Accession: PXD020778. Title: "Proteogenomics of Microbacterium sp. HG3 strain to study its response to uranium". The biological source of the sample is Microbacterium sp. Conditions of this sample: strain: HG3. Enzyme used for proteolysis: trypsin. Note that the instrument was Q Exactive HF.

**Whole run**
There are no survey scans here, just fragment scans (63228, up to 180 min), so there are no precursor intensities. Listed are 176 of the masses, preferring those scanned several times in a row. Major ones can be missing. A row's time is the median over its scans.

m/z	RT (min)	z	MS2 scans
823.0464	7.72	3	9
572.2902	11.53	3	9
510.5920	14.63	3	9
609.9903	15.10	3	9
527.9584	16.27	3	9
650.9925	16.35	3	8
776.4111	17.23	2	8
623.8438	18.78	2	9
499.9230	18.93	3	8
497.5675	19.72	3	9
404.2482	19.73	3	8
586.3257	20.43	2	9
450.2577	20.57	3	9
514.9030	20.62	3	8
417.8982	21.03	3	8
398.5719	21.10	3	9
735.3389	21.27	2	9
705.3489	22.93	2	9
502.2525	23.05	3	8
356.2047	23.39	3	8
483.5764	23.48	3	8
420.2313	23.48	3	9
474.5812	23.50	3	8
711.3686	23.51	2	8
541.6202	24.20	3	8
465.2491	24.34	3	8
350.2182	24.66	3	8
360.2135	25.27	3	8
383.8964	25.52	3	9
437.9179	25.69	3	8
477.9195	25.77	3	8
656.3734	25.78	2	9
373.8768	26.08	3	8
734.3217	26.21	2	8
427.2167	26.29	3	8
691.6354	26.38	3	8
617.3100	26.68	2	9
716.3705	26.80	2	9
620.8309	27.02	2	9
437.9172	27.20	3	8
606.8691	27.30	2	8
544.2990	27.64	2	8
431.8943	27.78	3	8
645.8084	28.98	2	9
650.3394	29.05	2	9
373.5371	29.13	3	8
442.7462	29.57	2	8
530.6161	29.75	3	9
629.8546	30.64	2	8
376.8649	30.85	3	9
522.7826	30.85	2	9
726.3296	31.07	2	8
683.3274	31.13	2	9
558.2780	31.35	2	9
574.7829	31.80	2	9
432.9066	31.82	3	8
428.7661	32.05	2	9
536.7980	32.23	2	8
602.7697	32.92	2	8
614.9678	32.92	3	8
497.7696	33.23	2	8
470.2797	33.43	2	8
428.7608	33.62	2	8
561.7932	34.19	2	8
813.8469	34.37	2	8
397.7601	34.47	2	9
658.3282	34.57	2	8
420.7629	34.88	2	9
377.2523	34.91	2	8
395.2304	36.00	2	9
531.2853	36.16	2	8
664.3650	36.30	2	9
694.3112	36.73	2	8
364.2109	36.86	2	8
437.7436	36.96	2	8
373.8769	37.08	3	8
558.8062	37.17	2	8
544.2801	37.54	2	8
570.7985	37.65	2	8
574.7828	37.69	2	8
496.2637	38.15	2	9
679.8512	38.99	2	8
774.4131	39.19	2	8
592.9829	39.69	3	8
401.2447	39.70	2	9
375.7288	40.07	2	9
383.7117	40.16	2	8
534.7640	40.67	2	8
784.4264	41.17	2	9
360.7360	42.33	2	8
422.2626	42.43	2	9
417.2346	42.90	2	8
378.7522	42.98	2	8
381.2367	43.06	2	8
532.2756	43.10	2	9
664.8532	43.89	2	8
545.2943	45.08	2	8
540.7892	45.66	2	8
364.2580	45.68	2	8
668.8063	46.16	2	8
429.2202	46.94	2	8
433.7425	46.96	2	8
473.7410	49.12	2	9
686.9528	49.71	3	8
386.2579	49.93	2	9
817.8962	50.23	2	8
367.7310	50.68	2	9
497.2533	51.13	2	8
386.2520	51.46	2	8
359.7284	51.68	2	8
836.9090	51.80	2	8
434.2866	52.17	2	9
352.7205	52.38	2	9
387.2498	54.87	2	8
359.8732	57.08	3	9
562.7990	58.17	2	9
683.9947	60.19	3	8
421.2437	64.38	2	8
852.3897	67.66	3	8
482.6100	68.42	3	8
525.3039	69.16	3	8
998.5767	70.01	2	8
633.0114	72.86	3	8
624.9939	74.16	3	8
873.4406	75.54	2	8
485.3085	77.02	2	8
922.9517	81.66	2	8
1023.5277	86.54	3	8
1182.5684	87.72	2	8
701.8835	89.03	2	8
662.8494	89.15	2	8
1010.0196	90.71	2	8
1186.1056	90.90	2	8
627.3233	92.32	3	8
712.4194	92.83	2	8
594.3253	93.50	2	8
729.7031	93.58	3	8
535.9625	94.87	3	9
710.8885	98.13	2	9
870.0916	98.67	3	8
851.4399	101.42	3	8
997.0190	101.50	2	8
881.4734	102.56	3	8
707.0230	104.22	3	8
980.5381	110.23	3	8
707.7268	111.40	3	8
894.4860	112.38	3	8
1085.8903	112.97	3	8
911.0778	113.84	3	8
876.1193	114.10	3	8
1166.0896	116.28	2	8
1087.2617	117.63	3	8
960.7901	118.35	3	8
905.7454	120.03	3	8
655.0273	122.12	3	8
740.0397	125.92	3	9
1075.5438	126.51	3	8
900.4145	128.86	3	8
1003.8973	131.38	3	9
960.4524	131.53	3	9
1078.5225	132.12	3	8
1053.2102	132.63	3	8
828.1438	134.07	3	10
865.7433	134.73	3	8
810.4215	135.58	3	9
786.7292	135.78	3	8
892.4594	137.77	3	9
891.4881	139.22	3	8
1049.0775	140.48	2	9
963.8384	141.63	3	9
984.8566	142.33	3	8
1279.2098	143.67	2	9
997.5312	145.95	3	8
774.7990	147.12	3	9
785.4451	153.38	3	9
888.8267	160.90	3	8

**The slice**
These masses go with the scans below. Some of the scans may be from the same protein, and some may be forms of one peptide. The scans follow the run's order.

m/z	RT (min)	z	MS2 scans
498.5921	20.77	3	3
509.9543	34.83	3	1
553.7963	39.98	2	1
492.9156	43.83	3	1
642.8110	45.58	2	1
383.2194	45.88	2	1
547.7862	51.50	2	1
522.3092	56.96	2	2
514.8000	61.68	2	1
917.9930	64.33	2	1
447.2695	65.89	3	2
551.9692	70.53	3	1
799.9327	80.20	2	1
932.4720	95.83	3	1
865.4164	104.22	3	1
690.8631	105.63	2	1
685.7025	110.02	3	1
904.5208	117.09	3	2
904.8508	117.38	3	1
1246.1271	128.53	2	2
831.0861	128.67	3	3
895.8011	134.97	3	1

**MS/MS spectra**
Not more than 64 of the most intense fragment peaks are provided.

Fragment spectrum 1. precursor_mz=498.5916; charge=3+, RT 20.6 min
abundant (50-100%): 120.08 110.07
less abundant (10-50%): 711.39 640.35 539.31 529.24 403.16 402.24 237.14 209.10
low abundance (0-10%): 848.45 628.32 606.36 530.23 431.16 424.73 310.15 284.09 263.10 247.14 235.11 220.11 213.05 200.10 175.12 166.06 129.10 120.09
Fragment ions: 175.12 = y1, 402.24 = y4, 539.31 = y5, 640.35 = y6, 711.39 = y7, 848.45 = y8, 424.73 = y8++, 284.09 = b3-NH3, 431.16 = b4-NH3, 529.24 = b5-H2O, 628.32 = b6-H2O, 209.10 = int. HA, 235.11 = int. DF-CO, 237.14 = int. VH, 247.14 = int. FV, 263.10 = int. DF, 310.15 = int. HAT, 110.07 = imm(H), 120.08 = imm(F)
Match: QGDFVVHATHGIGR (good)
Protein: Transcription-repair coupling factor (mfd, A0ACD4B2W8, Microbacterium maritypicum)

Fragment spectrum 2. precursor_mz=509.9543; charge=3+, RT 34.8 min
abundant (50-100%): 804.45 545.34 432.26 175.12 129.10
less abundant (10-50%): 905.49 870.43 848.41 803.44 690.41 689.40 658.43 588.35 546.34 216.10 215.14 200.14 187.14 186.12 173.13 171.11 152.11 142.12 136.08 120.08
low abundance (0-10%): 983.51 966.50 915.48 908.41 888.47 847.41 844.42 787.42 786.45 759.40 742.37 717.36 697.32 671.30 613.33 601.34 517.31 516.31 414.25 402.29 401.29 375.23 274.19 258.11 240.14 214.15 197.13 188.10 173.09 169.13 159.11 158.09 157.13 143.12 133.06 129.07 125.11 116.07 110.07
Fragment ions: 175.12 = y1, 274.19 = y2, 375.23 = y3, 432.26 = y4, 545.34 = y5, 658.43 = y6, 200.14 = b2, 613.33 = b6, 742.37 = b7, 870.43 = b8, 983.51 = b9, 158.09 = y1-NH3, 414.25 = y4-H2O, 966.50 = b9-NH3
Match: AKLGDQEQIIGTVR (firm)
Protein: Response regulator transcription factor (PWF71_12890, A0AAJ5V768, Microbacterium maritypicum)

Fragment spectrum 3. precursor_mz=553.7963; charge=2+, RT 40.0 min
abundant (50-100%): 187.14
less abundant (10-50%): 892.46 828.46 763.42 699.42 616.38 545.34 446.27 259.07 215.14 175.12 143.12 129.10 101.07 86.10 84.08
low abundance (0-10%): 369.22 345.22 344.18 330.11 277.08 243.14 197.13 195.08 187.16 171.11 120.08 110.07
Fragment ions: 175.12 = y1, 345.22 = y3, 446.27 = y4, 545.34 = y5, 616.38 = y6, 763.42 = y7, 892.46 = y8, 215.14 = b2, 344.18 = b3, 699.42 = y7-CH4SO, 828.46 = y8-CH4SO, 197.13 = b2-H2O, 187.14 = a2, 143.12 = int. AV-CO, 171.11 = int. AV, 243.14 = int. LE, 259.07 = int. EM(+15.99)-H2O, 277.08 = int. EM(+15.99), 86.10 = imm(L/I)
Match: TLEM(+15.99)AVTGIR (firm)
Protein: Transcription-repair coupling factor (mfd, A0ACD4B2W8, Microbacterium maritypicum)

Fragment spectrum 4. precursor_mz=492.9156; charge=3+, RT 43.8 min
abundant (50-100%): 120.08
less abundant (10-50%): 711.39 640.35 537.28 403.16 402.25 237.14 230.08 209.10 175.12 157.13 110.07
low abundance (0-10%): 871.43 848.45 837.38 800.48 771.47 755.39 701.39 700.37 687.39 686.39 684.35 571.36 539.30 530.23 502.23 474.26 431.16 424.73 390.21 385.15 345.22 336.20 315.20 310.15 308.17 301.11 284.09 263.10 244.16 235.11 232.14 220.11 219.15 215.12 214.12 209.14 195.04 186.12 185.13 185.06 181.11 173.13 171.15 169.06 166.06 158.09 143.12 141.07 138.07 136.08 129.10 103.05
Compared with scan 1, the neutral mass is about 17.03 Da lighter. The peaks in common include that scan's y1, y4, y5, y6, y7, y8 and y8++.
Fragment ions: 175.12 = y1, 232.14 = y2, 345.22 = y3, 402.25 = y4, 539.30 = y5, 640.35 = y6, 711.39 = y7, 848.45 = y8, 424.73 = y8++, 474.26 = y9++, 169.06 = b2, 284.09 = b3, 431.16 = b4, 530.23 = b5, 837.38 = b8, 158.09 = y1-NH3, 215.12 = y2-NH3, 141.07 = a2, 403.16 = a4, 502.23 = a5, 181.11 = int. HA-CO, 209.10 = int. HA, 209.14 = int. VH-CO, 235.11 = int. DF-CO, 237.14 = int. VH, 263.10 = int. DF, 308.17 = int. VHA, 310.15 = int. HAT, 336.20 = int. VVH, 110.07 = imm(H), 120.08 = imm(F)
Match: (-17.03)-QGDFVVHATHGIGR (firm)
Protein: Transcription-repair coupling factor (mfd, A0ACD4B2W8, Microbacterium maritypicum)
Another precursor seems to contribute: DNAFFASGR/2 at m/z 492.73, with 230.08 = b2, 301.11 = b3, 390.21 = y4, 537.28 = y5, 684.35 = y6

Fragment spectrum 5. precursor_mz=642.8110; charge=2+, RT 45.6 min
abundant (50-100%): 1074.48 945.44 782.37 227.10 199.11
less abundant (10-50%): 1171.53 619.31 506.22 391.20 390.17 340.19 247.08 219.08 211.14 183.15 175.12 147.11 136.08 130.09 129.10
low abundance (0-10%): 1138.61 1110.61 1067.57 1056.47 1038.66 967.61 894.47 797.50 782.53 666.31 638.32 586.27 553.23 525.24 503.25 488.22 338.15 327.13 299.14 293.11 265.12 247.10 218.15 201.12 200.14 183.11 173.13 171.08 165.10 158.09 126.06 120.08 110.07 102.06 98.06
Fragment ions: 175.12 = y1, 391.20 = y3, 506.22 = y4, 619.31 = y5, 782.37 = y6, 945.44 = y7, 1074.48 = y8, 1171.53 = y9, 586.27 = y9++, 211.14 = b2, 340.19 = b3, 503.25 = b4, 666.31 = b5, 158.09 = y1-NH3, 1056.47 = y8-H2O, 183.15 = a2, 199.11 = int. PE-CO, 227.10 = int. PE, 265.12 = int. EY-CO, 293.11 = int. EY, 299.14 = int. YY-CO, 327.13 = int. YY, 390.17 = int. PEY, 553.23 = int. PEYY, 102.06 = imm(E), 136.08 = imm(Y)
Match: IPEYYIDSER (firm)
Protein: Transcription-repair coupling factor (mfd, A0ACD4B2W8, Microbacterium maritypicum)
Another precursor seems to contribute: DMAGLLRPAAAAK/2 at m/z 642.86, with 147.11 = y1, 218.15 = y2, 247.08 = b2, 488.22 = b5, 797.50 = y8, 967.61 = y10, 1067.57 = b11, 1138.61 = b12

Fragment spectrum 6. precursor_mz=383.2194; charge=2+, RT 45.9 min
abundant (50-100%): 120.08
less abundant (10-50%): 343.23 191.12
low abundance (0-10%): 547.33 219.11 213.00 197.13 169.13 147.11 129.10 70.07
Fragment ions: 147.11 = y1, 343.23 = y3, 547.33 = y5, 219.11 = b2, 129.10 = y1-H2O, 191.12 = a2, 169.13 = int. PV-CO, 197.13 = int. PV, 70.07 = imm(P), 120.08 = imm(F)
Match: FAGFPVK (good)
Protein: Transcription-repair coupling factor (mfd, A0ACD4B2W8, Microbacterium maritypicum)

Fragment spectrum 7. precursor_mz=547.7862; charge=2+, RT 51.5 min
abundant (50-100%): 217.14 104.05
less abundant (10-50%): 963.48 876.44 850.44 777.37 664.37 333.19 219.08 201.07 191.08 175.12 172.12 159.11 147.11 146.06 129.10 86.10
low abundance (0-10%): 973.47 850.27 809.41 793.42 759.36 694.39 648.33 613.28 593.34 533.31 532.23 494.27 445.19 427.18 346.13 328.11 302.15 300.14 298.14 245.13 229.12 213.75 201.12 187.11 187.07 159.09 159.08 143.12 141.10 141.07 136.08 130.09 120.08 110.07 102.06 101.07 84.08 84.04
Fragment ions: 175.12 = y1, 494.27 = y4, 593.34 = y5, 664.37 = y6, 793.42 = y7, 850.44 = y8, 245.13 = b2, 302.15 = b3, 217.14 = a2, 159.08 = int. GE-CO, 187.07 = int. GE, 84.04 = imm(E-H2O), 86.10 = imm(L/I), 102.06 = imm(E), 104.05 = imm(M), 120.08 = imm(F)
Match: MIGEAVATFR (firm)
Protein: Transcription-repair coupling factor (mfd, A0ACD4B2W8, Microbacterium maritypicum)

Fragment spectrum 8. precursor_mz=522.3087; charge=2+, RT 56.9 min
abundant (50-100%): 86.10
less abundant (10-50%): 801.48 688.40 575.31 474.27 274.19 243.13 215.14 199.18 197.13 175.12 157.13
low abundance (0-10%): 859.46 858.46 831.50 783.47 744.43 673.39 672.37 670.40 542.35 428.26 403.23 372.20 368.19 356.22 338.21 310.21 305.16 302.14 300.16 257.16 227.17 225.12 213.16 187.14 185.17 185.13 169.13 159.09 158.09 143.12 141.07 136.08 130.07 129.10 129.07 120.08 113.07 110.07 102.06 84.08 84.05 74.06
Fragment ions: 175.12 = y1, 274.19 = y2, 403.23 = y3, 474.27 = y4, 575.31 = y5, 688.40 = y6, 801.48 = y7, 243.13 = b2, 356.22 = b3, 158.09 = y1-NH3, 257.16 = y2-NH3, 783.47 = y7-H2O, 225.12 = b2-H2O, 338.21 = b3-H2O, 102.06 = a1, 215.14 = a2, 199.18 = int. LL-CO, 227.17 = int. LL, 300.16 = int. AEV, 302.14 = int. TAE, 74.06 = imm(T), 84.05 = imm(E-H2O), 86.10 = imm(L/I)
Match: ELLLTAEVR (firm)
Protein: Transcription-repair coupling factor (mfd, A0ACD4B2W8, Microbacterium maritypicum)

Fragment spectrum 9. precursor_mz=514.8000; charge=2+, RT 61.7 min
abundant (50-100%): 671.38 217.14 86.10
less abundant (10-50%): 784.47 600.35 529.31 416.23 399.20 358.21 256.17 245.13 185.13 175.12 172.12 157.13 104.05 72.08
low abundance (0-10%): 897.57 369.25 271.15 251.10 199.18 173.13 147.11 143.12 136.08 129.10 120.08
Fragment ions: 175.12 = y1, 416.23 = y4, 529.31 = y5, 600.35 = y6, 671.38 = y7, 784.47 = y8, 245.13 = b2, 358.21 = b3, 399.20 = y4-NH3, 217.14 = a2, 157.13 = int. LA-CO, 185.13 = int. LA, 256.17 = int. LAA, 369.25 = int. LLAA, 86.10 = imm(L/I), 104.05 = imm(M)
Match: MLLAALPGSR (firm)
Protein: ABC transporter ATP-binding protein (PWF71_17340, A0AAJ5VB88, Microbacterium maritypicum)

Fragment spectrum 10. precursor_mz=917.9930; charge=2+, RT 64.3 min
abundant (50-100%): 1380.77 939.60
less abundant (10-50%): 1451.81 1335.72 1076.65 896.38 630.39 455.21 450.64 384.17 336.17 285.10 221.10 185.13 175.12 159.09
Fragment ions: 175.12 = y1, 630.39 = y6, 939.60 = y9, 1076.65 = y10, 1335.72 = y13, 185.13 = b2, 896.38 = b8, 159.09 = imm(W)
Match: IAEWSGDHPLVVVASVR (good)
Protein: Transcription-repair coupling factor (mfd, A0ACD4B2W8, Microbacterium maritypicum)

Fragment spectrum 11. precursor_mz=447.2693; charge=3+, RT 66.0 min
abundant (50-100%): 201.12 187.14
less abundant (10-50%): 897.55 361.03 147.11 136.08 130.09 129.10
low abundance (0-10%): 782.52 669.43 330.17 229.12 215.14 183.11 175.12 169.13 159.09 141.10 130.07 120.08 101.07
Fragment ions: 147.11 = y1, 669.43 = y6, 782.52 = y7, 897.55 = y8, 229.12 = b2, 330.17 = b3, 129.10 = y1-H2O, 130.09 = y1-NH3, 201.12 = a2, 187.14 = int. LT-CO, 215.14 = int. LT
Match: DLTIDIGRPLVK (firm)
Protein: ABC transporter ATP-binding protein (PWF71_17340, A0AAJ5VB88, Microbacterium maritypicum)

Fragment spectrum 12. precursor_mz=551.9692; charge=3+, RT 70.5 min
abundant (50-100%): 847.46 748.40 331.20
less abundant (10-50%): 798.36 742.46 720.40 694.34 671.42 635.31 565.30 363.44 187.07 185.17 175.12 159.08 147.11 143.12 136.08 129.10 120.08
Fragment ions: 147.11 = y1, 331.20 = y3, 565.30 = y5, 694.34 = y6, 635.31 = b5, 748.40 = b6, 847.46 = b7, 129.10 = y1-H2O, 136.08 = imm(Y)
Match: SIRDYLVLEYAPSK (firm)
Protein: Transcription-repair coupling factor (mfd, A0ACD4B2W8, Microbacterium maritypicum)

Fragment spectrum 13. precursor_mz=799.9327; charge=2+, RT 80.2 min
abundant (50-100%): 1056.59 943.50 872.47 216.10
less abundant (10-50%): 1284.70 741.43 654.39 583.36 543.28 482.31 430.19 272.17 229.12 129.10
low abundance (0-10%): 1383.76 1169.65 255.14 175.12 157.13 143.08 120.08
Fragment ions: 175.12 = y1, 272.17 = y2, 482.31 = y4, 583.36 = y5, 654.39 = y6, 741.43 = y7, 872.47 = y8, 943.50 = y9, 1056.59 = y10, 1284.70 = y12, 1383.76 = y13, 216.10 = b2, 430.19 = b4, 543.28 = b5, 255.14 = y2-NH3, 229.12 = int. DI
Match: TNVDILAMSATPIPR (firm)
Protein: Transcription-repair coupling factor (mfd, A0ACD4B2W8, Microbacterium maritypicum)

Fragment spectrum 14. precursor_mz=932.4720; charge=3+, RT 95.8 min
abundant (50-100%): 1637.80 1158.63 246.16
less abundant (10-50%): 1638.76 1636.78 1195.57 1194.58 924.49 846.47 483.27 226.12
Fragment ions: 246.16 = y2, 846.47 = y8, 1194.58 = b10, 1636.78 = b14, 226.12 = int. PQ, 1195.57 = b10 isotope, 1637.80 = b14 isotope
Match: FGTLFDREVEIVDDPQSTALLSDAR with an M+1 precursor (tentative); alternatively FGTLFDREVEVVDEPQSTALLSDAR with an M+1 precursor (speculative)
Different peptides fit this precursor.

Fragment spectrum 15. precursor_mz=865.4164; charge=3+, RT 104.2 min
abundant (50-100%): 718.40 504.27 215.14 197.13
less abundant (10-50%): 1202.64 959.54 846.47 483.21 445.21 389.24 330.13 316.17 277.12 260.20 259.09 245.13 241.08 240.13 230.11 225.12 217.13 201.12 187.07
Fragment ions: 260.20 = y2, 389.24 = y3, 504.27 = y4, 718.40 = y6, 846.47 = y7, 959.54 = y8, 1202.64 = y10, 225.12 = b2-H2O, 483.21 = b4-H2O, 215.14 = a2, 217.13 = int. FP-CO, 230.11 = int. TQ, 241.08 = int. EE-H2O, 245.13 = int. FP, 259.09 = int. EE, 316.17 = int. AFP, 445.21 = int. EAFP
Match: ELEEAFPFAETQDQLQTIDEIK (good)
Protein: Transcription-repair coupling factor (mfd, A0ACD4B2W8, Microbacterium maritypicum)

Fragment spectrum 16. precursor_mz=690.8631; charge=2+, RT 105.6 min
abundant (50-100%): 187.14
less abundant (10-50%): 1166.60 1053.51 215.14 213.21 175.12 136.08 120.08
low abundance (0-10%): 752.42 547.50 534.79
Fragment ions: 175.12 = y1, 752.42 = y6, 1053.51 = y9, 1166.60 = y10, 215.14 = b2, 187.14 = a2, 120.08 = imm(F)
Match: TLIDDASMVLFR (good)
Protein: GntR family transcriptional regulator (F6W70_02840, A0AAD3X4U2, Microbacterium maritypicum)

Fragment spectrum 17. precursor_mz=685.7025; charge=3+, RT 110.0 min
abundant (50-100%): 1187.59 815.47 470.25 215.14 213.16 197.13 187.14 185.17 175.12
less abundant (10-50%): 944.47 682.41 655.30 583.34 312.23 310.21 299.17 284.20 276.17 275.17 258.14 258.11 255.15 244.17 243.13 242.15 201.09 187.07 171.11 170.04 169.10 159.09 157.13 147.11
Fragment ions: 175.12 = y1, 470.25 = y4, 583.34 = y5, 682.41 = y6, 944.47 = y8, 1187.59 = y11, 215.14 = b2, 197.13 = b2-H2O, 310.21 = b3-H2O, 187.14 = a2, 171.11 = int. GL, 185.17 = int. VI-CO, 187.07 = int. EG, 213.16 = int. VI, 242.15 = int. LQ, 243.13 = int. LE, 284.20 = int. GLL, 299.17 = int. LQG
Match: LTLQGLLEGSVDM(+15.99)VIGTHR (good)
Protein: Transcription-repair coupling factor (mfd, A0ACD4B2W8, Microbacterium maritypicum)

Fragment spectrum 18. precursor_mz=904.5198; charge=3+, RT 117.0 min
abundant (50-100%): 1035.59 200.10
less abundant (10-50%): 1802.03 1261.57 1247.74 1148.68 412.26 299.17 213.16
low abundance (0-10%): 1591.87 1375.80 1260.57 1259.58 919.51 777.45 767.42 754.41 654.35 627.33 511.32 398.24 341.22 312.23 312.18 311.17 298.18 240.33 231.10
Fragment ions: 754.41 = y6, 1035.59 = y9, 1148.68 = y10, 1247.74 = y11, 1375.80 = y12, 1591.87 = y14, 1802.03 = y16, 200.10 = b2, 299.17 = b3, 412.26 = b4, 511.32 = b5, 213.16 = int. VL, 312.23 = int. VLV, 341.22 = int. QVL, 654.35 = int. PLSEQV
Match: AQVLVLTNAPLSEQVLPALELLSHR (good)
Protein: Response regulator transcription factor (PWF71_12890, A0AAJ5V768, Microbacterium maritypicum)

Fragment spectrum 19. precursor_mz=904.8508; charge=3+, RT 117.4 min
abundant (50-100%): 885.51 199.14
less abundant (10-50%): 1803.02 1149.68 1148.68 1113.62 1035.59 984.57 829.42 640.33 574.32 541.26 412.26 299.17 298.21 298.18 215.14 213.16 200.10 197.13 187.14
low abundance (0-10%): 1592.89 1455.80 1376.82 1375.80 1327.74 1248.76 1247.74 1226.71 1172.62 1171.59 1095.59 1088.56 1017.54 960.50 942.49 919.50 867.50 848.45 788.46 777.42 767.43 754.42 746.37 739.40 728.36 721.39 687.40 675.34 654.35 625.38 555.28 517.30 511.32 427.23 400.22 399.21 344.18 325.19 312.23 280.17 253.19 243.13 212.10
Fragment ions: 399.21 = y3, 625.38 = y5, 754.42 = y6, 867.50 = y7, 1035.59 = y9, 1148.68 = y10, 1247.74 = y11, 1375.80 = y12, 200.10 = b2, 299.17 = b3, 412.26 = b4, 511.32 = b5, 280.17 = int. PLS-H2O, 298.18 = int. PLS, 312.23 = int. VLV, 400.22 = int. LTNA, 555.28 = int. PLSEQ, 654.35 = int. PLSEQV, 1149.68 = y10 isotope, 1376.82 = y12 isotope
Match: AQVLVLTNAPLSEQVLPALELLSHR with an M+1 precursor (tentative); alternatively AQVLVLTN(+0.98)APLSEQVLPALELLSHR (speculative); alternatively AQVLVLTNAPLSEQ(+0.98)VLPALELLSHR (speculative)
Protein: Response regulator transcription factor (PWF71_12890, A0AAJ5V768, Microbacterium maritypicum)

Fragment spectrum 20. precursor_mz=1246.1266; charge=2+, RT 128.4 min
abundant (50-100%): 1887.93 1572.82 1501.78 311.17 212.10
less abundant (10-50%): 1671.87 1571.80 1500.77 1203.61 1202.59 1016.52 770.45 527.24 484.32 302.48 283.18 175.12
Fragment ions: 175.12 = y1, 484.32 = y4, 770.45 = y7, 1016.52 = y9, 1202.59 = y10, 1500.77 = y13, 1571.80 = y14, 311.17 = int. PNV, 527.24 = int. PNVTD
Match: FFPNVTDVAGQLWMDANTPLVR (good)

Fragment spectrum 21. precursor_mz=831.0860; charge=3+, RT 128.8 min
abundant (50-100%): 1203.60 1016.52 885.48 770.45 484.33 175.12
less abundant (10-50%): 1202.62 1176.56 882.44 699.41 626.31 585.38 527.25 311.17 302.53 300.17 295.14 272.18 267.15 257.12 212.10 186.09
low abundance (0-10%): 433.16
Same neutral mass as scan 20, at another charge and at about the same time. Shared peaks include that scan's y1, y4, y7 and y9.
Fragment ions: 175.12 = y1, 484.33 = y4, 585.38 = y5, 699.41 = y6, 770.45 = y7, 885.48 = y8, 1016.52 = y9, 1202.62 = y10, 295.14 = b2, 1176.56 = b11, 267.15 = a2, 186.09 = int. GQ, 212.10 = int. PN, 257.12 = int. AGQ, 272.18 = int. LW-CO, 300.17 = int. LW, 311.17 = int. PNV, 433.16 = int. WMD, 527.25 = int. PNVTD, 626.31 = int. PNVTDV
Match: FFPNVTDVAGQLWMDANTPLVR (good)

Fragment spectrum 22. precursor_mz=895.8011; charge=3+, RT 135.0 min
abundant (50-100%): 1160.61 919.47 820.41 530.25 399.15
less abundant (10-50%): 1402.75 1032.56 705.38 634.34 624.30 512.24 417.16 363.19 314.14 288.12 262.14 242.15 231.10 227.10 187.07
Fragment ions: 262.14 = y2, 363.19 = y3, 634.34 = y6, 705.38 = y7, 820.41 = y8, 919.47 = y9, 1032.56 = y10, 1160.61 = y11, 187.07 = b2, 288.12 = b3, 417.16 = b4, 530.25 = b5, 399.15 = b4-H2O, 512.24 = b5-H2O, 227.10 = int. PE, 231.10 = int. TE, 242.15 = int. LQ, 314.14 = int. SPE
Match: DATELISPESVAALQQLVDAGTLTDK (good)

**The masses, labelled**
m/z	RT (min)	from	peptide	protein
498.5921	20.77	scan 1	QGDFVVHATHGIGR	mfd
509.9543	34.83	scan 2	AKLGDQEQIIGTVR	Response regulator transcription factor (A0AAJ5V768)
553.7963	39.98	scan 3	TLEM(+15.99)AVTGIR	mfd
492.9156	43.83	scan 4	(-17.03)-QGDFVVHATHGIGR	mfd
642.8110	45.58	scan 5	IPEYYIDSER	mfd
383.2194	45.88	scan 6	FAGFPVK	mfd
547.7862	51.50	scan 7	MIGEAVATFR	mfd
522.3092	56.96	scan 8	ELLLTAEVR	mfd
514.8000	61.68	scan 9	MLLAALPGSR	ABC transporter ATP-binding protein (A0AAJ5VB88)
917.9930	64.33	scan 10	IAEWSGDHPLVVVASVR	mfd
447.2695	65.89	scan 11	DLTIDIGRPLVK	ABC transporter ATP-binding protein (A0AAJ5VB88)
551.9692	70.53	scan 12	SIRDYLVLEYAPSK	mfd
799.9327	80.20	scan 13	TNVDILAMSATPIPR	mfd
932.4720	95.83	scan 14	FGTLFDREVEIVDDPQSTALLSDAR with an M+1 precursor (only a guess)	-
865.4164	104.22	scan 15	ELEEAFPFAETQDQLQTIDEIK	mfd
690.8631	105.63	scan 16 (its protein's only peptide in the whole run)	TLIDDASMVLFR	GntR family transcriptional regulator (A0AAD3X4U2) (rests on one peptide)
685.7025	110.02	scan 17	LTLQGLLEGSVDM(+15.99)VIGTHR	mfd
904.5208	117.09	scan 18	AQVLVLTNAPLSEQVLPALELLSHR	Response regulator transcription factor (A0AAJ5V768)
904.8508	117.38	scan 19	AQVLVLTNAPLSEQVLPALELLSHR with an M+1 precursor (modification uncertain)	Response regulator transcription factor (A0AAJ5V768)
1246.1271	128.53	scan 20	FFPNVTDVAGQLWMDANTPLVR	-
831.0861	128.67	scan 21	FFPNVTDVAGQLWMDANTPLVR	-
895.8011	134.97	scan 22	DATELISPESVAALQQLVDAGTLTDK	-

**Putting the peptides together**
- Scans 1, 3, 4, 5, 6, 7, 8, 10, 12, 13, 15 and 17: 11 peptides of Transcription-repair coupling factor (mfd, A0ACD4B2W8, Microbacterium maritypicum). These scans cover residues 113-129, 235-243, 502-515, 534-547, 626-647, 707-713, 728-746, 781-805, 1012-1021 and 1041-1050 of its 1191 residues.
- Scans 2, 18 and 19: 2 peptides of Response regulator transcription factor (PWF71_12890, A0AAJ5V768, Microbacterium maritypicum). These scans cover residues 2-26 and 196-209 of its 227 residues.
- Scans 9 and 11: 2 peptides of ABC transporter ATP-binding protein (PWF71_17340, A0AAJ5VB88, Microbacterium maritypicum). These scans cover residues 18-29 and 256-265 of its 277 residues.